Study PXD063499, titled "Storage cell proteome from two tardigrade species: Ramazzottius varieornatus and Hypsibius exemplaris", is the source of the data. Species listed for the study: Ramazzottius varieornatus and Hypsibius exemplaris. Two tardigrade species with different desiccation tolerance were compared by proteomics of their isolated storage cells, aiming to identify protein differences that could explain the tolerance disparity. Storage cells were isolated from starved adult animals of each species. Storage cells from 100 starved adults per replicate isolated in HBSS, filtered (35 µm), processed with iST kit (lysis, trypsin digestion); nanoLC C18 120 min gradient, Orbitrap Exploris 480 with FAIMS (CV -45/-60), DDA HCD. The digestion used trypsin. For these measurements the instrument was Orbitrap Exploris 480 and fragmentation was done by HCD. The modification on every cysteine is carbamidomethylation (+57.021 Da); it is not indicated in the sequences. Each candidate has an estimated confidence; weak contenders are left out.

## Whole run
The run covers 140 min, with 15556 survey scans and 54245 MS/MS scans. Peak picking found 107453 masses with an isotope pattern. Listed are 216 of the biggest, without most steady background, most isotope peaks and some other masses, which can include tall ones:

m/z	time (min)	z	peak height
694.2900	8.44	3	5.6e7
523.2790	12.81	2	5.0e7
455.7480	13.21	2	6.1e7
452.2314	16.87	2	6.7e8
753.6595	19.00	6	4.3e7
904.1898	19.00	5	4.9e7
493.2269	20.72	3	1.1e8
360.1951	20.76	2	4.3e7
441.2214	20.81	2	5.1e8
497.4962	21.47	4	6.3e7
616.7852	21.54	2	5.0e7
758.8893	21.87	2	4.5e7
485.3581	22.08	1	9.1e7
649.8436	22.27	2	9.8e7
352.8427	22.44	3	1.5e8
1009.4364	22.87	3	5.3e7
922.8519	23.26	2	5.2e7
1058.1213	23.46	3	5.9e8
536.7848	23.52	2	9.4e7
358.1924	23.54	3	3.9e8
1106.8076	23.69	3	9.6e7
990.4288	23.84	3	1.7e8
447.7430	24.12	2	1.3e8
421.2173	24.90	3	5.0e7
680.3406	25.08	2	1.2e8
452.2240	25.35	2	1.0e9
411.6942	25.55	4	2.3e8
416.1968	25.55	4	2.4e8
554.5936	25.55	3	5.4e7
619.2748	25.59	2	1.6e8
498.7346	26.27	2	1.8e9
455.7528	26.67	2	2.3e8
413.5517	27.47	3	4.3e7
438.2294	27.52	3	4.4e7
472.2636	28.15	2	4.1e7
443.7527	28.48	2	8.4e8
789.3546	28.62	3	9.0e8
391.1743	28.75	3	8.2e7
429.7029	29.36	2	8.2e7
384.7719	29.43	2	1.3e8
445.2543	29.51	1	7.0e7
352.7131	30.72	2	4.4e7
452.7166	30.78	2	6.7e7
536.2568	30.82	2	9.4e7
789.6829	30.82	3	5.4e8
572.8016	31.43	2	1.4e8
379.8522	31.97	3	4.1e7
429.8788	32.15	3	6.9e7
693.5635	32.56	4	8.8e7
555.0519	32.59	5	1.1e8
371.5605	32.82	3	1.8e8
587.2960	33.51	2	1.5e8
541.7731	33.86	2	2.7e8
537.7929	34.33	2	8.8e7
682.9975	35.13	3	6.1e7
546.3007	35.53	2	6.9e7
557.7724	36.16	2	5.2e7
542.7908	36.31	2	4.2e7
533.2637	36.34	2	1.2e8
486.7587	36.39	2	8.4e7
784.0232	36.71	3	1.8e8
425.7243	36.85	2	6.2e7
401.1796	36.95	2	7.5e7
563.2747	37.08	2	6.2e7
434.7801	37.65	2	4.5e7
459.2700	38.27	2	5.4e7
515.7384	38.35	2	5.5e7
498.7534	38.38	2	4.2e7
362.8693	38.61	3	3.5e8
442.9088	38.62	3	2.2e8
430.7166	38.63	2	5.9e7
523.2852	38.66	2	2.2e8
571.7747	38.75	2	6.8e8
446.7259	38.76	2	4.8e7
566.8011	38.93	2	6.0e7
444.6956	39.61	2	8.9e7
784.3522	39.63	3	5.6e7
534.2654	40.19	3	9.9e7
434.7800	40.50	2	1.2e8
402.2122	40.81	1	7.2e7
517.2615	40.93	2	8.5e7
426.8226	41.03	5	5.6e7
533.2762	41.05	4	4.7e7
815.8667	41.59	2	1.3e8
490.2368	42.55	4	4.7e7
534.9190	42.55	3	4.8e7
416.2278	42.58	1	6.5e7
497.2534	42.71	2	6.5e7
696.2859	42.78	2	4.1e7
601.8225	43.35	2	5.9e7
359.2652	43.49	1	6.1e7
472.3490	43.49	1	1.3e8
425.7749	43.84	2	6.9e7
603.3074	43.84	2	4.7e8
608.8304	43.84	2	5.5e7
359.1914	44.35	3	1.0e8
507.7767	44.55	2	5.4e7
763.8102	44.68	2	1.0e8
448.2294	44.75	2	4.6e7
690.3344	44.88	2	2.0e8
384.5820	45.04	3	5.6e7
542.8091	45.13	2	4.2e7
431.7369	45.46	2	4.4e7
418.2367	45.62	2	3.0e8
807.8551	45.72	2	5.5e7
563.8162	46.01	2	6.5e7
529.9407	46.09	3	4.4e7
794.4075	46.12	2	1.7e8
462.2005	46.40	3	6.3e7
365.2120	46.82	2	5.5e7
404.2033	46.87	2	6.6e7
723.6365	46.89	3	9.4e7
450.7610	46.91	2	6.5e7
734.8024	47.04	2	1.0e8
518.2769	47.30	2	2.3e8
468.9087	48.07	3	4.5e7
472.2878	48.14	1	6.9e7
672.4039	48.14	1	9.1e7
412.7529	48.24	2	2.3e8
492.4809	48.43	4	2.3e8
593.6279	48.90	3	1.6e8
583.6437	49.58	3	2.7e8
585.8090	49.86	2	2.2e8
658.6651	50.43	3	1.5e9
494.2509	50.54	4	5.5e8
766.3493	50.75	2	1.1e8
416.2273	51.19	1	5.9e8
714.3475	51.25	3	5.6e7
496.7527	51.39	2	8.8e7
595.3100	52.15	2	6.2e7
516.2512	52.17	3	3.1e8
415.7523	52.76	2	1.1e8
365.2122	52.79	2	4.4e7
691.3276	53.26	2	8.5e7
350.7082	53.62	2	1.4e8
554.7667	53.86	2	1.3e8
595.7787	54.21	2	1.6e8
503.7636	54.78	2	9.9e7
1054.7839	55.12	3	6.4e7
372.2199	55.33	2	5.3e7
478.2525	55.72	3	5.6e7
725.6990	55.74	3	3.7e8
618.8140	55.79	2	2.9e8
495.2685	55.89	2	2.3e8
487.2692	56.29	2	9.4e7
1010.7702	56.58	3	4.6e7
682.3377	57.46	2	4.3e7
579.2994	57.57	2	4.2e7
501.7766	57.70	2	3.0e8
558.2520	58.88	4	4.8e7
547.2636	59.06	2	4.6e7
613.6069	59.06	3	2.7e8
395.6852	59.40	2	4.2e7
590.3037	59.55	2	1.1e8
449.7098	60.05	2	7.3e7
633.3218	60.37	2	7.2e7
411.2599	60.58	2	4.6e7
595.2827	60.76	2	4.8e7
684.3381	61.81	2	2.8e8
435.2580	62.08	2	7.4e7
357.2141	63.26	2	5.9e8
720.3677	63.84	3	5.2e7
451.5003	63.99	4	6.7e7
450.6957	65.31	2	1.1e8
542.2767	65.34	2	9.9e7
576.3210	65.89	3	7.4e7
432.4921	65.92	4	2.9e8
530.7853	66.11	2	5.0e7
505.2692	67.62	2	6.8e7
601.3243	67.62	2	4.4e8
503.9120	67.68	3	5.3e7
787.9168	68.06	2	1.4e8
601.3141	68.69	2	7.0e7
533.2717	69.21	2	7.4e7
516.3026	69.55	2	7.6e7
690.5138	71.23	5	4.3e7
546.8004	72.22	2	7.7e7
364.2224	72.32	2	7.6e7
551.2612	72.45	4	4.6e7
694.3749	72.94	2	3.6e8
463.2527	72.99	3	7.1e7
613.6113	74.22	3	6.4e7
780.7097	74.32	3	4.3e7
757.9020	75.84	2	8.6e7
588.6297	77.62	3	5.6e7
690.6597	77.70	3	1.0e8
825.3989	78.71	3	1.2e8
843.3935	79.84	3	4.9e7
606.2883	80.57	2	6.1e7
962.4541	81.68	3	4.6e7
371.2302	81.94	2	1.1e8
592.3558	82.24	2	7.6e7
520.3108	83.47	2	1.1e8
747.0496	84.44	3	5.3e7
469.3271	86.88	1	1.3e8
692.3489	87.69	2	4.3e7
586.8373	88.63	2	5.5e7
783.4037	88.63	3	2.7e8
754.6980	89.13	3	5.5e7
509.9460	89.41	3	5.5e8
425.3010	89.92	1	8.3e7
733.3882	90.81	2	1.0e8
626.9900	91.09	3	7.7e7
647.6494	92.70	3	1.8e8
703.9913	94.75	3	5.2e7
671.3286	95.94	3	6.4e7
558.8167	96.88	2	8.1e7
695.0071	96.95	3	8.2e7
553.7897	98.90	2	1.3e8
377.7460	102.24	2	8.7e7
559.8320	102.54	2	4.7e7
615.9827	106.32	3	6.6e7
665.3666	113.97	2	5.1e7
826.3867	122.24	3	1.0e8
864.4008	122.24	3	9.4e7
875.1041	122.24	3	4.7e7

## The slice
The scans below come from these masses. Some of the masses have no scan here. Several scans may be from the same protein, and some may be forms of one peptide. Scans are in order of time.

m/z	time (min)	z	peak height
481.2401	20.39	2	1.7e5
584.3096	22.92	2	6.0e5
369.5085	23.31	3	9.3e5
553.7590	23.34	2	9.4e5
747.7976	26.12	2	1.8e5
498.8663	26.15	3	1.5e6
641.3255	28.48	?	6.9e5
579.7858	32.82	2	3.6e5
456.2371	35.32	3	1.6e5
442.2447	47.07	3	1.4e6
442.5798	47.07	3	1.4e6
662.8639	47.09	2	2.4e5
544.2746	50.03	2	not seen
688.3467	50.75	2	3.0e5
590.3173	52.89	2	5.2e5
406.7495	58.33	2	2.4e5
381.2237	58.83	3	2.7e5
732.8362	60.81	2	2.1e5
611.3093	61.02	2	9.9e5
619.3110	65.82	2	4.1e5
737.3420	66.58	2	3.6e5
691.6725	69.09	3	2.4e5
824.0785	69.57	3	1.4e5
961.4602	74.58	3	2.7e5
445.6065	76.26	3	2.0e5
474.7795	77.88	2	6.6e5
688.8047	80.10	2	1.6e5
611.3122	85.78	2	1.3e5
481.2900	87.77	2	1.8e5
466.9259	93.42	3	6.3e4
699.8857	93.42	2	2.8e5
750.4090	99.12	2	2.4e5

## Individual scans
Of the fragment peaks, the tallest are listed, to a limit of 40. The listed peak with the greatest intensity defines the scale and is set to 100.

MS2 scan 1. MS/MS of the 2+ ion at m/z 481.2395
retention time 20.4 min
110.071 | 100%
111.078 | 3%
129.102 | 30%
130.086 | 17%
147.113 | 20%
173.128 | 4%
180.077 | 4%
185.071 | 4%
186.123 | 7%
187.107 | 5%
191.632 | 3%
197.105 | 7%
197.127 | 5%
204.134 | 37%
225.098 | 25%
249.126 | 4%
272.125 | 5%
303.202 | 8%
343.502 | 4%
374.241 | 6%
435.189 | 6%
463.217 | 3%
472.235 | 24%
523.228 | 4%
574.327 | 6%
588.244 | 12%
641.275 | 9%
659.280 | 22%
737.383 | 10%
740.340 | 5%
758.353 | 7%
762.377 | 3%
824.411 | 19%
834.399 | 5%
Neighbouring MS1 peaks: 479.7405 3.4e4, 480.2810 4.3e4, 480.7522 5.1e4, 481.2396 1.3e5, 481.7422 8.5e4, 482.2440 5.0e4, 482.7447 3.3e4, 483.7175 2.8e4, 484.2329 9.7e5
Peak assignments:
- 110.071: Imm-H
- 129.102: y1-18
- 130.086: y1-17
- 147.113: y1
- 186.123: y2-18
- 187.107: y2-17
- 197.105: a2
- 204.134: y2
- 225.098: b2
- 272.125: int. AEA
- 303.202: y3
- 374.241: y4
- 435.189: int. YAEA
- 472.235: prec-18^2
- 574.327: y6
- 588.244: b5
- 641.275: b6-18
- 659.280: b6
- 737.383: y7
- 740.340: b7-18
- 758.353: b7
- 824.411: y8
Peptide: HSYAEAVGK
Certainty: almost certain
Source protein: Isocitrate dehydrogenase [NAD] subunit, mitochondrial (BV898_00704, A0A1W0XEF3, Hypsibius exemplaris)

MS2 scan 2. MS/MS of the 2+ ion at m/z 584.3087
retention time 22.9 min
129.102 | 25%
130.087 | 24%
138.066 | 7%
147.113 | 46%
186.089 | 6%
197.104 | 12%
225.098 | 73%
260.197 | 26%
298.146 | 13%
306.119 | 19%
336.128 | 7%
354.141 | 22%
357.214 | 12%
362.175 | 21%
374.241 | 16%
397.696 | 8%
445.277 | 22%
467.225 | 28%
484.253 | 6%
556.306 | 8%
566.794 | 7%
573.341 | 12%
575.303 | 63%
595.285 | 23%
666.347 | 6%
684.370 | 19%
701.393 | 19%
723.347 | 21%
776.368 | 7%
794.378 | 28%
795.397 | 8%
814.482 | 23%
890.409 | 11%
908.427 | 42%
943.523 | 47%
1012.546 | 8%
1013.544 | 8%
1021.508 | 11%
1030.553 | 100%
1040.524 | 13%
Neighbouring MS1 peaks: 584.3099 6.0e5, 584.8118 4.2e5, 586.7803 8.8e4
Peak assignments:
- 129.102: y1-18
- 130.087: y1-17
- 147.113: y1
- 186.089: int. AN
- 197.104: a2
- 225.098: b2
- 260.197: y2
- 298.146: b5^2
- 336.128: b3-18
- 354.141: b3
- 357.214: y3-17
- 362.175: b6^2
- 374.241: y3
- 397.696: b7^2
- 445.277: y4
- 467.225: b4
- 556.306: y5-17
- 573.341: y5
- 575.303: prec-18^2
- 595.285: b5
- 684.370: y6-17
- 701.393: y6
- 723.347: b6
- 776.368: b7-18
- 794.378: b7
- 814.482: y7
- 890.409: b8-18
- 908.427: b8
- 943.523: y8
- 1012.546: y9-18
- 1013.544: y9-18 13C
- 1021.508: b9
- 1030.553: y9
Peptide: HSEIQQANLK
Certainty: almost certain
Source protein: Coatomer subunit beta' (RvY_08975-1, A0A1D1V7Q2)

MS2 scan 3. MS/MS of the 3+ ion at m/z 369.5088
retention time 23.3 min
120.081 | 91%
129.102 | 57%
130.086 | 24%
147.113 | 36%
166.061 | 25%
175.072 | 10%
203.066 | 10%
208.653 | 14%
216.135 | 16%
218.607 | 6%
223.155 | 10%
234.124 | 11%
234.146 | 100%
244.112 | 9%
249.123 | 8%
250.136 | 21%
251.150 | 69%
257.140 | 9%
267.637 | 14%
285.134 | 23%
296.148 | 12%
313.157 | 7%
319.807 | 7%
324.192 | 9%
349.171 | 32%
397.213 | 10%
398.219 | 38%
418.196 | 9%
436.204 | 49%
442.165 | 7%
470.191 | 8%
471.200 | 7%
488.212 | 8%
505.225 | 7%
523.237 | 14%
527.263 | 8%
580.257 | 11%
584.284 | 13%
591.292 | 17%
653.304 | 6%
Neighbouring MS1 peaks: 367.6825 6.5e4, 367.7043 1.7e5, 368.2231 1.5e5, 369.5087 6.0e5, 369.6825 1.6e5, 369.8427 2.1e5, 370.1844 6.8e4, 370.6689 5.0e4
Peak assignments:
- 120.081: Imm-F
- 129.102: y1-18
- 130.086: y1-17
- 147.113: y1
- 175.072: int. SS
- 203.066: int. SD
- 216.135: y2-18
- 218.607: y4^2
- 223.155: a2
- 234.146: y2
- 251.150: b2
- 257.140: int. HF-28
- 285.134: int. HF
- 349.171: y3
- 398.219: b3
- 418.196: y4-18
- 436.204: y4
- 471.200: int. HFEG
- 488.212: y9-18^2
- 505.225: y5-18
- 523.237: y5
- 527.263: b4
- 580.257: y6
- 584.284: b5
- 653.304: b6-18
Peptide: IHFEGSSDSK
Certainty: almost certain
Source protein: CS domain-containing protein (RvY_00296-1, A0A1D1UD94)

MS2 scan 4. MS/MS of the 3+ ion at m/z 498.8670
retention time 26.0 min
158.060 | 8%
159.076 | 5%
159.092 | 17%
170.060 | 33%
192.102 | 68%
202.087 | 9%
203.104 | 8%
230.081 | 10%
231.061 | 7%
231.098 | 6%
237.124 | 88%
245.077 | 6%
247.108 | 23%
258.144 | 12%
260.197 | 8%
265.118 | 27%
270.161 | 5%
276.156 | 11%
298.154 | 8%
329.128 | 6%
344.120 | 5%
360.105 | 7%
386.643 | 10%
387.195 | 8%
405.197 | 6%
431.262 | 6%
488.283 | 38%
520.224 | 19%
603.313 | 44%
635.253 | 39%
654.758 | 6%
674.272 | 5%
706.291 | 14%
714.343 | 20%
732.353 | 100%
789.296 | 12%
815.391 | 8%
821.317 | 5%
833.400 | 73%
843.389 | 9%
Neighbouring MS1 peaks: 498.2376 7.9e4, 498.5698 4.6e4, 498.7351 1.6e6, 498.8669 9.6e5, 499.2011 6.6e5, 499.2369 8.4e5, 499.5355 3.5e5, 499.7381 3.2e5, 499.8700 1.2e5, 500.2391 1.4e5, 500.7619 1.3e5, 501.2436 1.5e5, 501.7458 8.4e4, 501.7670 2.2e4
Peak assignments:
- 159.092: Imm-W
- 203.104: y3^2
- 258.144: y2-18
- 276.156: y2
- 298.154: b2-17
- 329.128: b5-17^2
- 360.105: int. DED
- 386.643: b6-17^2
- 405.197: y3
- 520.224: y4
- 635.253: y5
- 654.758: y11^2
- 674.272: b5
- 706.291: y6
- 821.317: y7
Peptide: WKDEDDADDEEK
Certainty: almost certain
Source protein: CS domain-containing protein (RvY_00296-1, A0A1D1UD94)
Probable co-eluting peptide: YTEDGGNLK (2+, m/z 498.74): y2 260.197, b2 265.118, y4 431.262, y5 488.283, y6 603.313, y7 732.353, y8 833.400

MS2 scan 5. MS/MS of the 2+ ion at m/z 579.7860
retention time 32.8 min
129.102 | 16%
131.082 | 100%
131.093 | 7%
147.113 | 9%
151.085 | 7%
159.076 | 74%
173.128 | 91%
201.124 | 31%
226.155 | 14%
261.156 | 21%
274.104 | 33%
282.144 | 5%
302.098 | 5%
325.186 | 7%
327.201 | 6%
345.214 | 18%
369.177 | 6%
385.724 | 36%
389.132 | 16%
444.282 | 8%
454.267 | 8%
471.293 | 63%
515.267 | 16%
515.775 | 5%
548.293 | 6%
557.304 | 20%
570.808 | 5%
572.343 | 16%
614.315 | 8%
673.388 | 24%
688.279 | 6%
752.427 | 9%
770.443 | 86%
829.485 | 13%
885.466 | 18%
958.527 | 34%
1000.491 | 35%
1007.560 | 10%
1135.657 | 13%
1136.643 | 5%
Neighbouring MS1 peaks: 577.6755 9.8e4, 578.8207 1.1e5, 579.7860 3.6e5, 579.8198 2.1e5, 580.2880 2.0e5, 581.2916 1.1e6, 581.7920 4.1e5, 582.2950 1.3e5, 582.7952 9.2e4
Peak assignments:
- 129.102: y1-18
- 131.082: a2
- 147.113: y1
- 159.076: b2
- 261.156: y2
- 274.104: b3
- 302.098: int. ADD
- 325.186: int. PIN
- 385.724: y7^2
- 389.132: b4
- 454.267: y4-17
- 471.293: y4
- 572.343: y5
- 673.388: y6
- 688.279: b7
- 752.427: y7-18
- 770.443: y7
- 885.466: y8
- 1000.491: y9
Peptide: SADDPTTPINK
Certainty: almost certain
Source protein: Medium-chain specific acyl-CoA dehydrogenase, mitochondrial (RvY_09008-1, A0A1D1V7U5)

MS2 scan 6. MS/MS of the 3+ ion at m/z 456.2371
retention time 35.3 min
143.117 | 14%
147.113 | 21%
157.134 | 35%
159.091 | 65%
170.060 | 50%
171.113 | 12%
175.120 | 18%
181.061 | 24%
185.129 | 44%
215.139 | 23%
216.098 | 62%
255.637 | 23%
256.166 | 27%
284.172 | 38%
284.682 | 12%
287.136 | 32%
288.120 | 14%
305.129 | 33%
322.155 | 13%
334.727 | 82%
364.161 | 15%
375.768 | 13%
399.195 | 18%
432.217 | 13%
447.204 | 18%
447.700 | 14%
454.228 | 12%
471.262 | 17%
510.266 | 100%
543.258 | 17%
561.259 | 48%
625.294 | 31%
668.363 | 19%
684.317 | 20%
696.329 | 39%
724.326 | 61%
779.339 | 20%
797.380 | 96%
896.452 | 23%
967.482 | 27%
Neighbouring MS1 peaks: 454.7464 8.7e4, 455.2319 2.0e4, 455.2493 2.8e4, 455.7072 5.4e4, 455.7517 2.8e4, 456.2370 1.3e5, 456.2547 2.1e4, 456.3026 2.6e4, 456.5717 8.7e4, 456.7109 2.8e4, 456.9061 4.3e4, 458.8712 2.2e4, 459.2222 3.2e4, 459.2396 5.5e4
Peak assignments:
- 143.117: int. AV-28
- 147.113: y1
- 157.134: int. AL-28
- 171.113: int. AV
- 185.129: int. AL
- 216.098: b2
- 255.637: y4^2
- 256.166: int. ALA
- 284.172: y2
- 287.136: b3
- 288.120: int. TAD
- 364.161: int. PEH
- 399.195: y7^2
- 454.228: b5-17
- 471.262: b5
- 510.266: y4
- 625.294: y5
- 696.329: y6
- 797.380: y7
- 896.452: y8
- 967.482: y9
Peptide: SQALAVTADPEHK
Certainty: almost certain
Source protein: Coatomer subunit beta' (RvY_08975-1, A0A1D1V7Q2)

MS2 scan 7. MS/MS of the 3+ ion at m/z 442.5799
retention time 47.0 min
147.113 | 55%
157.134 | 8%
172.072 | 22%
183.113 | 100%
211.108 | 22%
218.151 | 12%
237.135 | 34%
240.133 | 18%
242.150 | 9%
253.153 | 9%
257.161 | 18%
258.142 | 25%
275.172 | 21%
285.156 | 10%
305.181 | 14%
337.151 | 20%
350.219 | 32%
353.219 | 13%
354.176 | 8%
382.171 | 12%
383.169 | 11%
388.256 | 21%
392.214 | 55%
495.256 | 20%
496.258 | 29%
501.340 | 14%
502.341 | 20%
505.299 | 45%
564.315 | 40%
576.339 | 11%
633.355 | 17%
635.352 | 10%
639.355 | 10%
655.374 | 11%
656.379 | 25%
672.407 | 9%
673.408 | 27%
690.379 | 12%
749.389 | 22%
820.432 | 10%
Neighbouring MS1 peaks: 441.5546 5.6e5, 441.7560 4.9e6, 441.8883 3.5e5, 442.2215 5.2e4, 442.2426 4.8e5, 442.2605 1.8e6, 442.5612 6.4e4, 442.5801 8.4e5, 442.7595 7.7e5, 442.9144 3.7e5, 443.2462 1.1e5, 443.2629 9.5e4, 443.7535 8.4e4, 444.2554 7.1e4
Peak assignments:
- 147.113: y1
- 218.151: y2
- 237.135: b2
- 242.150: int. GAL
- 253.153: y5^2
- 305.181: y3
- 350.219: b3
- 392.214: y4
- 505.299: y5
- 564.315: b5
- 576.339: y6
- 633.355: y7
- 635.352: b6
- 690.379: y8
- 749.389: b8
- 820.432: b9
Peptide: VHIVDAGGALSSAK isolated at M+1
Certainty: almost certain
Source protein: CUB domain-containing protein (RvY_12762-1, A0A1D1VKL3)

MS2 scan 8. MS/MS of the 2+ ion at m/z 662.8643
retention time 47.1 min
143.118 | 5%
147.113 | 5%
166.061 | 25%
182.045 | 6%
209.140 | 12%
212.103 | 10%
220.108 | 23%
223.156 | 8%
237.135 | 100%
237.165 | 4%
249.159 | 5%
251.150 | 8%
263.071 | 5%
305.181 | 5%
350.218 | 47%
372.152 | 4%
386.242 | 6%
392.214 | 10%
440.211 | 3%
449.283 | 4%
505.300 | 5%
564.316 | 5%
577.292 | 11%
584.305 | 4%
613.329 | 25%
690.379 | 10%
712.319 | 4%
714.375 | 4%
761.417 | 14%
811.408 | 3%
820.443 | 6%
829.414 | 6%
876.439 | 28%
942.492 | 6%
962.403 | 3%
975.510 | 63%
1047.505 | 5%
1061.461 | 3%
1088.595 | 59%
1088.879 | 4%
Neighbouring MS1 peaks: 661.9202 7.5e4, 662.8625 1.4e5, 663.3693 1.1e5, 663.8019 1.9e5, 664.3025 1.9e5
Peak assignments:
- 147.113: y1
- 209.140: a2
- 223.156: int. HI-28
- 237.135: b2
- 251.150: int. HI
- 305.181: y3
- 350.218: b3
- 392.214: y4
- 449.283: b4
- 505.300: y5
- 564.316: b5
- 613.329: y13^2
- 690.379: y8
- 761.417: y9
- 876.439: y10
- 975.510: y11
- 1088.595: y12
Peptide: VHIVDAGGALSSAK
Certainty: almost certain
Source protein: CUB domain-containing protein (RvY_12762-1, A0A1D1VKL3)

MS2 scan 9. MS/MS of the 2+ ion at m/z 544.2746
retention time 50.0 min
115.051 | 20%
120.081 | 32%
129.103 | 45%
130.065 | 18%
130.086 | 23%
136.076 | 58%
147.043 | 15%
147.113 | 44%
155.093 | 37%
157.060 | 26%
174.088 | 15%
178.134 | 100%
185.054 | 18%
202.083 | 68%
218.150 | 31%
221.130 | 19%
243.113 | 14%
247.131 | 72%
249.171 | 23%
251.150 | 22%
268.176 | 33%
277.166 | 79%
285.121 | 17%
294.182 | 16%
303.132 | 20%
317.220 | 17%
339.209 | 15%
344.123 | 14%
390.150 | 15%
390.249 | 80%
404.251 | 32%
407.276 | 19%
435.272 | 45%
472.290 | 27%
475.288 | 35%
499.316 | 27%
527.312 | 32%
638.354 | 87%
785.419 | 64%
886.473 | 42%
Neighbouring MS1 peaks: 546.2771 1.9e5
Peak assignments:
- 120.081: Imm-F
- 129.103: y1-18
- 130.086: y1-17
- 136.076: Imm-Y
- 147.113: y1
- 174.088: a2
- 185.054: b2-17
- 202.083: b2
- 218.150: y2
- 285.121: b3-18
- 303.132: b3
- 317.220: y3
- 404.251: y4
- 475.288: y5
- 638.354: y6
- 785.419: y7
- 886.473: y8
Peptide: SNTFYASVAK
Certainty: almost certain
Source protein: Medium-chain specific acyl-CoA dehydrogenase, mitochondrial (RvY_09008-1, A0A1D1V7U5)

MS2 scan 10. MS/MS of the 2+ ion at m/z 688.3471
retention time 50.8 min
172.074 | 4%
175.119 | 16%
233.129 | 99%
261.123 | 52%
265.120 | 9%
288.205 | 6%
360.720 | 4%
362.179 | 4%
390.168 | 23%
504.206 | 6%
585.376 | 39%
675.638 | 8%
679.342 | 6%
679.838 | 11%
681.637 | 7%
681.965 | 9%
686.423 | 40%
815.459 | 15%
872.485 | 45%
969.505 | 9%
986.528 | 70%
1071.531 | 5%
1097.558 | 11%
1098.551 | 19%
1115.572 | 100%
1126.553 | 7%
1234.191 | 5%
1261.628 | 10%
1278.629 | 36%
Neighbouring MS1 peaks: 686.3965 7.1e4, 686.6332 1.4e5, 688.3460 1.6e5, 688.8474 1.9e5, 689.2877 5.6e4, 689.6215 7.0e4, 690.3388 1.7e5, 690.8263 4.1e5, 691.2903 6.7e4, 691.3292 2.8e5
Peak assignments:
- 175.119: y1
- 233.129: a2
- 261.123: b2
- 288.205: y2
- 390.168: b3
- 504.206: b4
- 585.376: y5
- 679.342: prec-18^2
- 679.838: prec-17^2
- 686.423: y6
- 815.459: y7
- 872.485: y8
- 969.505: y9-17
- 986.528: y9
- 1097.558: y10-18
- 1098.551: y10-17
- 1115.572: y10
- 1261.628: y11-17
- 1278.629: y11
Peptide: PYENGETPTVIR
Certainty: almost certain
Source protein: Coatomer subunit beta' (RvY_08975-1, A0A1D1V7Q2)

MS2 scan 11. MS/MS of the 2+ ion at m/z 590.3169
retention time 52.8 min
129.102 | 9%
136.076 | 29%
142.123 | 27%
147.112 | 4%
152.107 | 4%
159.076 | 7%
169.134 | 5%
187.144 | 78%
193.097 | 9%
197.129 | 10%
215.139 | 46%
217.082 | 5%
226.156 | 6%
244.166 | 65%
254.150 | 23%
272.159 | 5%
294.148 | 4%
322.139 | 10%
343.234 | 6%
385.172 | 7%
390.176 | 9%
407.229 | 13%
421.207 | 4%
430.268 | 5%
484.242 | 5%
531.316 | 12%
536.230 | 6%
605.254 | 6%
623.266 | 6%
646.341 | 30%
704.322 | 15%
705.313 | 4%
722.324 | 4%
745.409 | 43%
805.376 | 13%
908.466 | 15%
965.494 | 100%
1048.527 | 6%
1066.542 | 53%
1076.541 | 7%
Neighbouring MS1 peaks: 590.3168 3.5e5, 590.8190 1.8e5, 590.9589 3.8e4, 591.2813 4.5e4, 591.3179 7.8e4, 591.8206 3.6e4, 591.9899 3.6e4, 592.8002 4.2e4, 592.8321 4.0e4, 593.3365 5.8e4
Peak assignments:
- 129.102: y1-18
- 136.076: Imm-Y
- 147.112: y1
- 159.076: int. TG
- 187.144: a2
- 197.129: b2-18
- 215.139: b2
- 217.082: int. DT
- 226.156: y2-18
- 244.166: y2
- 254.150: b3-18
- 272.159: b3
- 322.139: int. TGY
- 343.234: y3
- 421.207: int. TGYV
- 430.268: y4
- 531.316: y5
- 646.341: y6
- 745.409: y7
- 908.466: y8
- 965.494: y9
- 1048.527: y10-18
- 1066.542: y10
Peptide: ITGYVDTSVPK
Certainty: almost certain
Source protein: CUB domain-containing protein (RvY_12762-1, A0A1D1VKL3)

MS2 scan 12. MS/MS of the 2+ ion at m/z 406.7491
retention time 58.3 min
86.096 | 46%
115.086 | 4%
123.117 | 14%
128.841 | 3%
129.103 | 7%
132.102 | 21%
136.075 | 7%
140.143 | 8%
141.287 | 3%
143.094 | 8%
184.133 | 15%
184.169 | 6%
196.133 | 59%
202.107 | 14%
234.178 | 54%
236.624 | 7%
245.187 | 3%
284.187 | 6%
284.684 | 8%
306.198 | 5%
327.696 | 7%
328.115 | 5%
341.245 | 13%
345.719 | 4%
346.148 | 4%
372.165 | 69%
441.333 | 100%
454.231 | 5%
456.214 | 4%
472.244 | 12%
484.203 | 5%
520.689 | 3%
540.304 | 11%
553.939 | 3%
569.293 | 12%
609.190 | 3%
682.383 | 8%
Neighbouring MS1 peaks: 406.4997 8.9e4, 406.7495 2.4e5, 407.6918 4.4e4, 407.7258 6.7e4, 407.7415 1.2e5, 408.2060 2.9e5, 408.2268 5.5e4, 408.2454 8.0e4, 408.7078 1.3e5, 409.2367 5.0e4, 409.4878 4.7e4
Peak assignments: no ion series assigned
Peptide: none found

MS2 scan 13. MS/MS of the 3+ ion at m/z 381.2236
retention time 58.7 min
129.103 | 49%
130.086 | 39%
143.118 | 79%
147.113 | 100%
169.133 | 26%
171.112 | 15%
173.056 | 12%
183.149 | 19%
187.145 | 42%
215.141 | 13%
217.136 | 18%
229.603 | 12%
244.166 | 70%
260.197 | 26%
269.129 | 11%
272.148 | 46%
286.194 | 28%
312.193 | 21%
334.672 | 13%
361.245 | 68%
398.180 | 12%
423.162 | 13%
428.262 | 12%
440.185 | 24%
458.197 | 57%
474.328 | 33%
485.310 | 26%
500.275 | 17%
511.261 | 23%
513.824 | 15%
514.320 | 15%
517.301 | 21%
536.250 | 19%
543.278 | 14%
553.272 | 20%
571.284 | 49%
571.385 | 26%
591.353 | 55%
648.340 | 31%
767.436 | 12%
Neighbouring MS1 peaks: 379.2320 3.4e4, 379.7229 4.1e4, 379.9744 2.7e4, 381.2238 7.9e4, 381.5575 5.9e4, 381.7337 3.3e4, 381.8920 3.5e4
Peak assignments:
- 129.103: y1-18
- 130.086: y1-17
- 147.113: y1
- 173.056: b2
- 187.145: int. LT-28
- 215.141: int. LT
- 229.603: b4^2
- 260.197: y2
- 286.194: y5^2
- 312.193: int. PLT
- 334.672: b6^2
- 361.245: y3
- 440.185: b4-18
- 458.197: b4
- 474.328: y4
- 485.310: y8^2
- 513.824: y9^2
- 553.272: b5-18
- 571.284: b5
- 571.385: y5
Peptide: DGERLPLTIK
Certainty: almost certain
Source protein: Coatomer subunit beta' (RvY_08975-1, A0A1D1V7Q2)

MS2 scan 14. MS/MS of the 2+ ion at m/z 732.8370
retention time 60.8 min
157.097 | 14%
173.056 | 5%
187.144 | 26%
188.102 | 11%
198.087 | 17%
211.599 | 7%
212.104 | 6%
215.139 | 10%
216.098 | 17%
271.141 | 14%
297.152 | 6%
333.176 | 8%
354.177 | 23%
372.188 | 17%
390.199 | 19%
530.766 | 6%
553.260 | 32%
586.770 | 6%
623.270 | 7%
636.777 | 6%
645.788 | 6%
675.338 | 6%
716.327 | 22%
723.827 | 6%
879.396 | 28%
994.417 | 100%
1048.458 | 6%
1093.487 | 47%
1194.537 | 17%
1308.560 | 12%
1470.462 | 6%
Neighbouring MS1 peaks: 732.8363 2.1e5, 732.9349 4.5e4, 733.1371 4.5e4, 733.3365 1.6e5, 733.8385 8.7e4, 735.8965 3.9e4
Peak assignments:
- 157.097: b2
- 188.102: int. NT-28
- 198.087: int. NT-18
- 216.098: int. NT
- 271.141: b3
- 333.176: y3
- 354.177: b4-18
- 372.188: b4
- 390.199: y4
- 553.260: y5
- 645.788: y11-18^2
- 716.327: y6
- 723.827: prec-18^2
- 879.396: y7
- 994.417: y8
- 1093.487: y9
- 1194.537: y10
- 1308.560: y11
Peptide: GVNTVDYYYGGEK
Certainty: almost certain
Source protein: Coatomer subunit beta' (RvY_08975-1, A0A1D1V7Q2)

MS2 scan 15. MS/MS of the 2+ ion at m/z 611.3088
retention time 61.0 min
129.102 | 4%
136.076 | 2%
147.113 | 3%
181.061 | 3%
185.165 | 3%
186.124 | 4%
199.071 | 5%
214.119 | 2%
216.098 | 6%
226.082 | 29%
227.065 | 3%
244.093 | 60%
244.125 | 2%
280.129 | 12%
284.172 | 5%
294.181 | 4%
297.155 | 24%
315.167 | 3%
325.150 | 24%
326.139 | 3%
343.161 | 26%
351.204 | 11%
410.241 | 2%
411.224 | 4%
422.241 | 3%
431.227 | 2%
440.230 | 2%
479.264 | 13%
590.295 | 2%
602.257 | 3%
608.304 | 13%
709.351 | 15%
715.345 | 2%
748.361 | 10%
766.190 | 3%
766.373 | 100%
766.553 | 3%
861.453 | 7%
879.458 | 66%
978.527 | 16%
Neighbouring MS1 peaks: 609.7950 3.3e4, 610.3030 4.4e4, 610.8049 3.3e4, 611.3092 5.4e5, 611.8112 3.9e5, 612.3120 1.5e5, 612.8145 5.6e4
Peak assignments:
- 129.102: y1-18
- 147.113: y1
- 186.124: int. NV-28
- 214.119: int. NV
- 216.098: a2
- 226.082: b2-18
- 227.065: b2-17
- 244.093: b2
- 294.181: y2
- 315.167: a3
- 325.150: b3-18
- 326.139: b3-17
- 343.161: b3
- 351.204: y3
- 422.241: y4
- 431.227: y9-18^2
- 440.230: y9^2
- 479.264: y5
- 590.295: y6-18
- 608.304: y6
- 709.351: y7
- 748.361: y8-18
- 766.373: y8
- 861.453: y9-18
- 879.458: y9
- 978.527: y10
Peptide: ENVLGTEGAGFK
Certainty: almost certain
Source protein: Medium-chain specific acyl-CoA dehydrogenase, mitochondrial (RvY_09008-1, A0A1D1V7U5)

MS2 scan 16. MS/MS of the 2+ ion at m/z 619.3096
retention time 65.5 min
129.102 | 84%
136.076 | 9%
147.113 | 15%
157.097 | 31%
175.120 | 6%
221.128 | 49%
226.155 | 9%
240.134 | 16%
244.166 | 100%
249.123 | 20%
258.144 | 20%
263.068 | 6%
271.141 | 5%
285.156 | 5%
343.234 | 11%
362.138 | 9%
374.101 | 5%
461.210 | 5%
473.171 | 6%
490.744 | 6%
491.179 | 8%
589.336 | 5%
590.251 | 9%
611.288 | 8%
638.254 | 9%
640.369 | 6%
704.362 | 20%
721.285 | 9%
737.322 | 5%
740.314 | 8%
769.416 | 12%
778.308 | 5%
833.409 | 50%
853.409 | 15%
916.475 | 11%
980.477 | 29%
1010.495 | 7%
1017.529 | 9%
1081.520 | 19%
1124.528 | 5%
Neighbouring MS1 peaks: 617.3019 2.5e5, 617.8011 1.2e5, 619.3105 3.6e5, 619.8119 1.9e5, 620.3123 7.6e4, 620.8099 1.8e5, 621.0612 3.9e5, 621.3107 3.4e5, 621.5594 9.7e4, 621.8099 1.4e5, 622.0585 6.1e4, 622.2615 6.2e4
Peak assignments:
- 129.102: a2
- 147.113: y1
- 157.097: b2
- 221.128: int. TF-28
- 226.155: y2-18
- 240.134: b3-18
- 244.166: y2
- 249.123: int. TF
- 258.144: b3
- 263.068: int. DM(ox)
- 343.234: y3
- 362.138: int. DM(ox)V
- 490.744: y8^2
- 491.179: int. EDM(ox)V
- 589.336: y5
- 640.369: y6-64
- 704.362: y6
- 778.308: b7-18
- 833.409: y7
- 916.475: y8-64
- 980.477: y8
- 1017.529: y9-64
- 1081.520: y9
Peptide: GVTFEDM(ox)VVPK
Certainty: almost certain
Source protein: Medium-chain specific acyl-CoA dehydrogenase, mitochondrial (RvY_09008-1, A0A1D1V7U5)

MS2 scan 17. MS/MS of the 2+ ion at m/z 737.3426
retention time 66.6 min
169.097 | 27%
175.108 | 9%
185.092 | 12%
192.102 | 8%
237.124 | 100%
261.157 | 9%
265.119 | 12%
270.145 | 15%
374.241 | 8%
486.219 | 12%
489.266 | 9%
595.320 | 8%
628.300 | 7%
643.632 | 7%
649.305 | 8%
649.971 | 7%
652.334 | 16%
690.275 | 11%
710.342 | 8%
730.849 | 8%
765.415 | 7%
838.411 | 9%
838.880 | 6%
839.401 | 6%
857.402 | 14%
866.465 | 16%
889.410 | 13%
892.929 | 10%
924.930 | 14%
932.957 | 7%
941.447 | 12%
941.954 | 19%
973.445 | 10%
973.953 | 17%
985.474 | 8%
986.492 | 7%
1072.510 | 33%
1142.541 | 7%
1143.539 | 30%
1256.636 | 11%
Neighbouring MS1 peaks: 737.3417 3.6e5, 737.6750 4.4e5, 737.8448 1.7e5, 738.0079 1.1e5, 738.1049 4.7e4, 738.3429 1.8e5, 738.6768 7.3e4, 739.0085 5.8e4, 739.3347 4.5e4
Peak assignments:
- 175.108: a2
- 185.092: b2-18
- 261.157: y3
- 374.241: y4
- 489.266: y5
- 652.334: y6
- 765.415: y7
- 866.465: y8
- 1142.541: y10
Peptide: TTEM(ox)ETIYDLGGK
Certainty: almost certain
Source protein: RuvB-like helicase (BV898_01518, A0A1W0XAN0, Hypsibius exemplaris)
Probable co-eluting peptide: TYPATTDGM(ox)IASFQDRYEK (3+, m/z 737.34): b2 265.119, y4 595.320, y6 838.411, y7 985.474, y8 1072.510, y10 1256.636

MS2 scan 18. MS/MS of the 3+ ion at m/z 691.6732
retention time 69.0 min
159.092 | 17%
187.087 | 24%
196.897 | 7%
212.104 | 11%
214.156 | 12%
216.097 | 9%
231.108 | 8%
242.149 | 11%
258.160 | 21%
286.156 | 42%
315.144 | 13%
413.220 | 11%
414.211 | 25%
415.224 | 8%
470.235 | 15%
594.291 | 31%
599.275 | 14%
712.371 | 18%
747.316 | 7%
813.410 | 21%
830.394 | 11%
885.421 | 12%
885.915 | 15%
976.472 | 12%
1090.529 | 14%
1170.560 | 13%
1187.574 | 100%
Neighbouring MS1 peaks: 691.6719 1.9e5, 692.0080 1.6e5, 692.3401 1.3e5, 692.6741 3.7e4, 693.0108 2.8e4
Peak assignments:
- 159.092: Imm-W
- 212.104: int. PN
- 214.156: int. QL-28
- 216.097: int. SQ
- 242.149: int. QL
- 258.160: a2
- 286.156: b2
- 315.144: int. WQ
- 413.220: y3
- 414.211: b3
- 470.235: y4
- 594.291: y10^2
- 599.275: y5
- 712.371: y6
- 813.410: y7
- 830.394: y15^2
- 885.421: y16-18^2
- 885.915: y16-17^2
- 976.472: y8
- 1090.529: y9
- 1170.560: y10-17
- 1187.574: y10
Peptide: VWQLGSSQPNYTLEGHEK
Certainty: almost certain
Source protein: Coatomer subunit beta' (RvY_08975-1, A0A1D1V7Q2)

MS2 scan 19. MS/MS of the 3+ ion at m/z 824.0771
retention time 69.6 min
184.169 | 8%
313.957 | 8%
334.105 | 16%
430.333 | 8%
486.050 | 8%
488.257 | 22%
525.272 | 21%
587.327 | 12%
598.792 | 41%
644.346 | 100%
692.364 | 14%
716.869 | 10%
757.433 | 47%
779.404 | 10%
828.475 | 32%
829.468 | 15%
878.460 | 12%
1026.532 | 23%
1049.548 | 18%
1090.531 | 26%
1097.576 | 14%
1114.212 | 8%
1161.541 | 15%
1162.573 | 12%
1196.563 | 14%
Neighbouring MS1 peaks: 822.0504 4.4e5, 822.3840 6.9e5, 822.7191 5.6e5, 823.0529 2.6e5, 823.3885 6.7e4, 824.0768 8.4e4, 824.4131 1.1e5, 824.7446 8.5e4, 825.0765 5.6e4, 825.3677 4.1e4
Peak assignments:
- 334.105: int. ADM(ox)
- 488.257: y4
- 525.272: b10^2
- 587.327: y5
- 598.792: b11^2
- 644.346: y6
- 692.364: b6
- 757.433: y7
- 779.404: b7
- 828.475: y8
- 878.460: b8
- 1026.532: y10-64
- 1049.548: b10
- 1090.531: y10
- 1097.576: y11-64
- 1196.563: b11
Peptide: AIIEHQSVGNM(ox)LADM(ox)AIGVQNAR
Certainty: almost certain
Source protein: Medium-chain specific acyl-CoA dehydrogenase, mitochondrial (RvY_09008-1, A0A1D1V7U5)

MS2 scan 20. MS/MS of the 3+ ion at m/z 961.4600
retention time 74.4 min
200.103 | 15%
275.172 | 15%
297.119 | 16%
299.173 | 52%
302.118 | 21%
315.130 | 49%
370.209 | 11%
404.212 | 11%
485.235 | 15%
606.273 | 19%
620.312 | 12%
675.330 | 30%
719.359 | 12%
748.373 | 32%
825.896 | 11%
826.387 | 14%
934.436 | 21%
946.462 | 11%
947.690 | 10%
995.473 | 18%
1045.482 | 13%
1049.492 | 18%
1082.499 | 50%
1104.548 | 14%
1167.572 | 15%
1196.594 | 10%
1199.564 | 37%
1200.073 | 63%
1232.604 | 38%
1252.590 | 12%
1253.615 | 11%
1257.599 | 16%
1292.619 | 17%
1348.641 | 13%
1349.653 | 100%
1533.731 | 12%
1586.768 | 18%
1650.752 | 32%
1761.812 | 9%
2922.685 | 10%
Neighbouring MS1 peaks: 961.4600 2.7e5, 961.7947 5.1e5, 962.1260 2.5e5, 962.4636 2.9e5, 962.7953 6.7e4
Peak assignments:
- 200.103: int. QA
- 275.172: y2
- 299.173: b3
- 302.118: int. PGM(ox)
- 315.130: int. QAD
- 370.209: b4
- 404.212: y3
- 485.235: b5
- 606.273: y5
- 675.330: y12^2
- 719.359: y6
- 825.896: y15^2
- 995.473: y8
- 1082.499: y9
- 1104.548: b12
- 1167.572: y23-64^2
- 1199.564: y23^2
- 1200.073: y23^2 13C
- 1232.604: b13
- 1252.590: y11
- 1292.619: y25^2
- 1349.653: y12
- 1533.731: b16
- 1586.768: y15-64
- 1650.752: y15
- 1761.812: y16-17
Peptide: AVQADPSAAHGVQPGM(ox)PGISFELSDEQK
Certainty: about even
Other candidates: AVQADPSAAHGVQP(ox)GMPGISFELSDEQK (about even)
These differ only in where the modification sits.
Source protein: Medium-chain specific acyl-CoA dehydrogenase, mitochondrial (RvY_09008-1, A0A1D1V7U5)

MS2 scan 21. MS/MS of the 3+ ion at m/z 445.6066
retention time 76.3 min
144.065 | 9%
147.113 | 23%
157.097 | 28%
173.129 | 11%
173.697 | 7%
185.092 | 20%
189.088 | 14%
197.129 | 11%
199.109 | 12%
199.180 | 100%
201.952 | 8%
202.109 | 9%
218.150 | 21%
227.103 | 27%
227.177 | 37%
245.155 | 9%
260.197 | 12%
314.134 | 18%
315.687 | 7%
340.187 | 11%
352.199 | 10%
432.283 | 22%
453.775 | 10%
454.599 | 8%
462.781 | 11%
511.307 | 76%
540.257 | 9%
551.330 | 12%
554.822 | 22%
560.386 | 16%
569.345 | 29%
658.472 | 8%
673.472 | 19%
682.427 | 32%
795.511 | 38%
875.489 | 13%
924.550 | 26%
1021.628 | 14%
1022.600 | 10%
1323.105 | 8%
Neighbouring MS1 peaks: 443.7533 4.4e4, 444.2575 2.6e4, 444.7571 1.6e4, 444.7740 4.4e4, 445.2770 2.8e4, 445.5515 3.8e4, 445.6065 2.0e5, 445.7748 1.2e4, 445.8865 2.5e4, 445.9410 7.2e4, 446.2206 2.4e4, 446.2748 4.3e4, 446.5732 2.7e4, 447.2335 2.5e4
Peak assignments:
- 147.113: y1
- 157.097: int. SP-28
- 185.092: int. SP
- 199.109: int. PE-28
- 199.180: a2
- 218.150: y2
- 227.103: int. PE
- 227.177: b2
- 314.134: int. SPE
- 340.187: int. PEL
- 352.199: int. LHT
- 432.283: y4
- 453.775: y8-18^2
- 462.781: y8^2
- 511.307: y9^2
- 551.330: y5-18
- 554.822: y10^2
- 569.345: y5
- 682.427: y6
- 795.511: y7
- 924.550: y8
Peptide: ILSPELLHTLAK
Certainty: almost certain
Source protein: L-fucose mutarotase (RvY_07038-1, A0A1D1V6X6)

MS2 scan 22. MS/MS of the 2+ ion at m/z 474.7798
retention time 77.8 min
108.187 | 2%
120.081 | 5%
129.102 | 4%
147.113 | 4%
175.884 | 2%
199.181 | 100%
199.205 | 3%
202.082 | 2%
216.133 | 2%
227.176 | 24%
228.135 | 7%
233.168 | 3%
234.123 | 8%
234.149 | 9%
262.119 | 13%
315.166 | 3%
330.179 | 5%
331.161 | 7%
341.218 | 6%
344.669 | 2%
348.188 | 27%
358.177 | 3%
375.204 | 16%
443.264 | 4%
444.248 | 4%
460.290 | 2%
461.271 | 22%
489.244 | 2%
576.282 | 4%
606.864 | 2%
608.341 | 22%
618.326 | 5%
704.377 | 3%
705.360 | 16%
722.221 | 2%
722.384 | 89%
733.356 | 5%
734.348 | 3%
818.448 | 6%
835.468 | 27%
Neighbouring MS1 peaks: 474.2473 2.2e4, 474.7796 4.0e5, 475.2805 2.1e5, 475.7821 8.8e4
Peak assignments:
- 120.081: Imm-F
- 129.102: y1-18
- 147.113: y1
- 199.181: a2
- 202.082: int. NS
- 216.133: y2-18
- 227.176: b2
- 228.135: int. LN
- 234.123: int. NF-28
- 262.119: int. NF
- 315.166: int. LNS
- 330.179: y3-18
- 331.161: y3-17
- 341.218: b3
- 348.188: y3
- 375.204: int. LNF
- 443.264: y4-18
- 444.248: y4-17
- 461.271: y4
- 489.244: int. NFLN
- 608.341: y5
- 704.377: y6-18
- 705.360: y6-17
- 722.384: y6
- 818.448: y7-17
- 835.468: y7
Peptide: LLNFLNSK
Certainty: almost certain
Source protein: Large ribosomal subunit protein eL24 (RvY_00677-1, A0A1D1UDM4)

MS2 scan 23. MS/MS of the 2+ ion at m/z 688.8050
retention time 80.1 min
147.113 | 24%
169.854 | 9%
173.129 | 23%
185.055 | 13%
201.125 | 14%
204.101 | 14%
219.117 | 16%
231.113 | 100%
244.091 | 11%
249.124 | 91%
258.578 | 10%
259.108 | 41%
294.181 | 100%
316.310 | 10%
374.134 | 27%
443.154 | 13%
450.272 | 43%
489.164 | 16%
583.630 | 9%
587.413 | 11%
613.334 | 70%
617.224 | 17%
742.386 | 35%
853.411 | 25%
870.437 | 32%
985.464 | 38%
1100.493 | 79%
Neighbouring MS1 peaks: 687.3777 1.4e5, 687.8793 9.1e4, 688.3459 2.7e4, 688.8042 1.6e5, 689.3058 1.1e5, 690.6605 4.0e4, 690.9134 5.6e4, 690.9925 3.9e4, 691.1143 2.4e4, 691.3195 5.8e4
Peak assignments:
- 147.113: y1
- 249.124: a2
- 259.108: b2-18
- 294.181: y2
- 374.134: b3-18
- 450.272: y4
- 489.164: b4-18
- 613.334: y5
- 617.224: b5-18
- 853.411: y7-17
- 870.437: y7
- 985.464: y8
- 1100.493: y9
Peptide: EFDDQEYGVFK
Certainty: almost certain
Source protein: Uncharacterized protein (RvY_04732-1, A0A1D1V1T3)

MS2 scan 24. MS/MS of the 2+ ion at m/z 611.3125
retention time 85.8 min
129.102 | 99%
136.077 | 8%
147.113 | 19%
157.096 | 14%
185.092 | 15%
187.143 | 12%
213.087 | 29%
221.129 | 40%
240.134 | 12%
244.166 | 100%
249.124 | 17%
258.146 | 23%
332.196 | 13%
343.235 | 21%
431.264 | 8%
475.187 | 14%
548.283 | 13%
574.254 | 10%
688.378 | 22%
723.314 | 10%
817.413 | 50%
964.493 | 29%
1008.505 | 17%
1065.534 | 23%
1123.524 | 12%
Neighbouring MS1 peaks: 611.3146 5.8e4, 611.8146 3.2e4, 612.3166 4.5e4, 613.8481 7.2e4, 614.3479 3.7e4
Against scan 16, the neutral mass is about 15.99 Da lighter. Recurring here: that scan's b2, b3, y1, y2 and y3. Shifted by that mass: scan 16's y6 to 688.378, y7 to 817.413, y8 to 964.493, y9 to 1065.534.
Peak assignments:
- 129.102: a2
- 147.113: y1
- 157.096: b2
- 221.129: int. TF-28
- 240.134: b3-18
- 244.166: y2
- 249.124: int. TF
- 258.146: b3
- 343.235: y3
- 475.187: int. EDMV
- 688.378: y6
- 817.413: y7
- 964.493: y8
- 1065.534: y9
Peptide: GVTFEDMVVPK
Certainty: almost certain
Source protein: Medium-chain specific acyl-CoA dehydrogenase, mitochondrial (RvY_09008-1, A0A1D1V7U5)

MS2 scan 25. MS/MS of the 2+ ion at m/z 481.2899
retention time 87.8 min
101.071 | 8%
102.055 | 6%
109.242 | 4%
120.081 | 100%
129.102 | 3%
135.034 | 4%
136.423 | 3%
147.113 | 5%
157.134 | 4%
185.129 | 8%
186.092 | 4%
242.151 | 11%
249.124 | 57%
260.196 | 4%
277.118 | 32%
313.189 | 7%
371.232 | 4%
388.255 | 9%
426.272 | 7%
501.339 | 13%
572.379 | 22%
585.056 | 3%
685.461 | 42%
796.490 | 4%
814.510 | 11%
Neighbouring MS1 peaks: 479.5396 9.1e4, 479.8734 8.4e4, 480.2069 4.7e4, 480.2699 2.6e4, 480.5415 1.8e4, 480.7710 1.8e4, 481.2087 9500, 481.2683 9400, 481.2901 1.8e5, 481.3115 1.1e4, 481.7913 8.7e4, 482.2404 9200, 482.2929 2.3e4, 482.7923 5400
Peak assignments:
- 101.071: Imm-Q
- 102.055: Imm-E
- 120.081: Imm-F
- 129.102: y1-18
- 147.113: y1
- 157.134: int. LA-28
- 185.129: int. LA
- 242.151: int. LQ
- 249.124: a2
- 260.196: y2
- 277.118: b2
- 313.189: int. ALQ
- 371.232: y3-17
- 388.255: y3
- 426.272: int. LALQ
- 501.339: y4
- 572.379: y5
- 685.461: y6
- 796.490: y7-18
- 814.510: y7
Peptide: FELALQLK
Certainty: almost certain
Source protein: Coatomer subunit beta' (RvY_08975-1, A0A1D1V7Q2)

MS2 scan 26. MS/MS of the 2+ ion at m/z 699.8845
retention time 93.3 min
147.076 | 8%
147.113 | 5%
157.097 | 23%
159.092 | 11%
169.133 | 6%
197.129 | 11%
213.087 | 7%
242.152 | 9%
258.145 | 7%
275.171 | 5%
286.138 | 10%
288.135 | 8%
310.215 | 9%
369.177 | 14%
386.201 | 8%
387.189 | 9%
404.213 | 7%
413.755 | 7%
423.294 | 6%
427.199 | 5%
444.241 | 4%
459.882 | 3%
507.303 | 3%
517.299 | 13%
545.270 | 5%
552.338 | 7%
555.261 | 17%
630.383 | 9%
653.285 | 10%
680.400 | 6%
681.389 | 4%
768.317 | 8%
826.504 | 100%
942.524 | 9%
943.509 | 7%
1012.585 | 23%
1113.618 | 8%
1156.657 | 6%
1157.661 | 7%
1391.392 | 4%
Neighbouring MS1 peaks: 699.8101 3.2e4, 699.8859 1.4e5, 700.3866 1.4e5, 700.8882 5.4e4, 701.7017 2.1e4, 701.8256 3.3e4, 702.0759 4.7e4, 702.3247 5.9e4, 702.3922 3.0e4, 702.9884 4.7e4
Peak assignments:
- 147.113: y1
- 157.097: b2
- 159.092: Imm-W
- 169.133: int. PV-28
- 197.129: int. PV
- 258.145: a3
- 275.171: y2
- 286.138: b3
- 288.135: int. TW
- 310.215: int. PVI
- 369.177: b4-18
- 386.201: y3-18
- 387.189: b4
- 404.213: y3
- 413.755: y7^2
- 423.294: int. PVIL
- 517.299: y4
- 552.338: int. PVILE
- 555.261: b5-18
- 630.383: y5
- 680.400: int. PVILEQ
- 826.504: y7
- 1012.585: y8
Peptide: GVETWPVILEQK
Certainty: almost certain
Source protein: CUB domain-containing protein (RvY_12762-1, A0A1D1VKL3)

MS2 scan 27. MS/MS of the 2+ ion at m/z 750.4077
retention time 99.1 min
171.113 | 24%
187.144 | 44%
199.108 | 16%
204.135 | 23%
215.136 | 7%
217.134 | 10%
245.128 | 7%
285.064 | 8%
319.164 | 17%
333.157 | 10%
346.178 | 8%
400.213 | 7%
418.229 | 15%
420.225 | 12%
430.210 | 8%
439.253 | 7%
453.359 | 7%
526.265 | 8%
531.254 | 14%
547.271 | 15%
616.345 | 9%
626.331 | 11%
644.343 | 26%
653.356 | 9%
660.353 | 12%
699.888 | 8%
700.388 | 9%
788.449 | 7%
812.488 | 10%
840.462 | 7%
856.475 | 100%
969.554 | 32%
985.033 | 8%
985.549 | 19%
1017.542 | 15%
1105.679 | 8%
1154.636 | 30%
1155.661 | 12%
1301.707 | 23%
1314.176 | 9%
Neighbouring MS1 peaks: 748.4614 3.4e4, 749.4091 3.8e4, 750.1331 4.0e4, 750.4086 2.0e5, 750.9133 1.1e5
Peak assignments:
- 171.113: a2
- 199.108: b2
- 204.135: y2
- 217.134: int. PF-28
- 245.128: int. PF
- 319.164: y3
- 333.157: int. FGQ
- 346.178: b3
- 400.213: y4-18
- 418.229: y4
- 420.225: y8-17^2
- 430.210: int. PFGQ
- 439.253: int. PVLE
- 531.254: b5
- 547.271: y5
- 616.345: a6
- 626.331: b6-18
- 644.343: b6
- 660.353: y6
- 699.888: y13^2
- 700.388: y13^2 13C
- 840.462: b8
- 856.475: y8
- 969.554: y9
- 1154.636: y11
- 1301.707: y12
Peptide: TPFGQLPVLEVDGK
Certainty: almost certain
Source protein: glutathione transferase (RvY_04327-1, A0A1D1UUT9)

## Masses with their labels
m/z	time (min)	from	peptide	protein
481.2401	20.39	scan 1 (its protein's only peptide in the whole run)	HSYAEAVGK	Isocitrate dehydrogenase [NAD] subunit, mitochondrial (A0A1W0XEF3) (rests on one peptide)
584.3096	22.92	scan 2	HSEIQQANLK	Coatomer subunit beta' (A0A1D1V7Q2)
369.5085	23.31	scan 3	IHFEGSSDSK	CS domain-containing protein (A0A1D1UD94)
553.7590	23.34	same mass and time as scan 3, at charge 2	IHFEGSSDSK	CS domain-containing protein (A0A1D1UD94)
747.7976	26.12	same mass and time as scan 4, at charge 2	WKDEDDADDEEK	CS domain-containing protein (A0A1D1UD94)
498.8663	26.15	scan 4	WKDEDDADDEEK	CS domain-containing protein (A0A1D1UD94)
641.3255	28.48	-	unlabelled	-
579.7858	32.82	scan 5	SADDPTTPINK	Medium-chain specific acyl-CoA dehydrogenase, mitochondrial (A0A1D1V7U5)
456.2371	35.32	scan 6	SQALAVTADPEHK	Coatomer subunit beta' (A0A1D1V7Q2)
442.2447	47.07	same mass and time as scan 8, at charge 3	VHIVDAGGALSSAK	CUB domain-containing protein (A0A1D1VKL3)
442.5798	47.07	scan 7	VHIVDAGGALSSAK isolated at M+1	CUB domain-containing protein (A0A1D1VKL3)
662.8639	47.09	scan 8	VHIVDAGGALSSAK	CUB domain-containing protein (A0A1D1VKL3)
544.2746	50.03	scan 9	SNTFYASVAK	Medium-chain specific acyl-CoA dehydrogenase, mitochondrial (A0A1D1V7U5)
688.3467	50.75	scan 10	PYENGETPTVIR	Coatomer subunit beta' (A0A1D1V7Q2)
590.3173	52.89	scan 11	ITGYVDTSVPK	CUB domain-containing protein (A0A1D1VKL3)
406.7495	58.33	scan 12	unlabelled	-
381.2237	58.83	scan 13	DGERLPLTIK	Coatomer subunit beta' (A0A1D1V7Q2)
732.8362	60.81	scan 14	GVNTVDYYYGGEK	Coatomer subunit beta' (A0A1D1V7Q2)
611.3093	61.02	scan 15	ENVLGTEGAGFK	Medium-chain specific acyl-CoA dehydrogenase, mitochondrial (A0A1D1V7U5)
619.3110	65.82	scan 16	GVTFEDM(ox)VVPK	Medium-chain specific acyl-CoA dehydrogenase, mitochondrial (A0A1D1V7U5)
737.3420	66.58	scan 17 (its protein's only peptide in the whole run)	TTEM(ox)ETIYDLGGK	RuvB-like helicase (A0A1W0XAN0) (rests on one peptide)
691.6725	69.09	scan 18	VWQLGSSQPNYTLEGHEK	Coatomer subunit beta' (A0A1D1V7Q2)
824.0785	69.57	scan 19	AIIEHQSVGNM(ox)LADM(ox)AIGVQNAR	Medium-chain specific acyl-CoA dehydrogenase, mitochondrial (A0A1D1V7U5)
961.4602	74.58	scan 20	AVQADPSAAHGVQPGM(ox)PGISFELSDEQK (site uncertain)	Medium-chain specific acyl-CoA dehydrogenase, mitochondrial (A0A1D1V7U5)
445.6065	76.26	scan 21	ILSPELLHTLAK	L-fucose mutarotase (A0A1D1V6X6)
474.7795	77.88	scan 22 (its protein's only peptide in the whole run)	LLNFLNSK	Large ribosomal subunit protein eL24 (A0A1D1UDM4) (rests on one peptide)
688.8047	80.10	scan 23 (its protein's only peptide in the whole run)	EFDDQEYGVFK	Uncharacterized protein (A0A1D1V1T3) (rests on one peptide)
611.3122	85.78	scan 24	GVTFEDMVVPK	Medium-chain specific acyl-CoA dehydrogenase, mitochondrial (A0A1D1V7U5)
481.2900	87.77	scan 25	FELALQLK	Coatomer subunit beta' (A0A1D1V7Q2)
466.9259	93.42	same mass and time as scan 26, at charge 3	GVETWPVILEQK	CUB domain-containing protein (A0A1D1VKL3)
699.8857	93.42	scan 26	GVETWPVILEQK	CUB domain-containing protein (A0A1D1VKL3)
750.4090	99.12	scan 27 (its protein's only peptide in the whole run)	TPFGQLPVLEVDGK	glutathione transferase (A0A1D1UUT9) (rests on one peptide)

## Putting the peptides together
- Scans 2, 6, 10, 13, 14, 18 and 25: 7 peptides of Coatomer subunit beta' (RvY_08975-1, A0A1D1V7Q2). These scans cover residues 169-199, 319-328, 337-346, 632-652 and 887-898 of its 949 residues.
- Scans 3 and 4: 2 peptides of CS domain-containing protein (RvY_00296-1, A0A1D1UD94). These scans cover residues 40-49 and 109-120 of its 181 residues.
- Scans 5, 9, 15, 16, 19, 20 and 24: 6 peptides of Medium-chain specific acyl-CoA dehydrogenase, mitochondrial (RvY_09008-1, A0A1D1V7U5). These scans cover residues 22-49, 215-225, 257-279, 320-342 and 357-366 of its 432 residues.
- Scans 7, 8, 11 and 26: 3 peptides of CUB domain-containing protein (RvY_12762-1, A0A1D1VKL3). These scans cover residues 58-68, 76-87 and 113-126 of its 193 residues.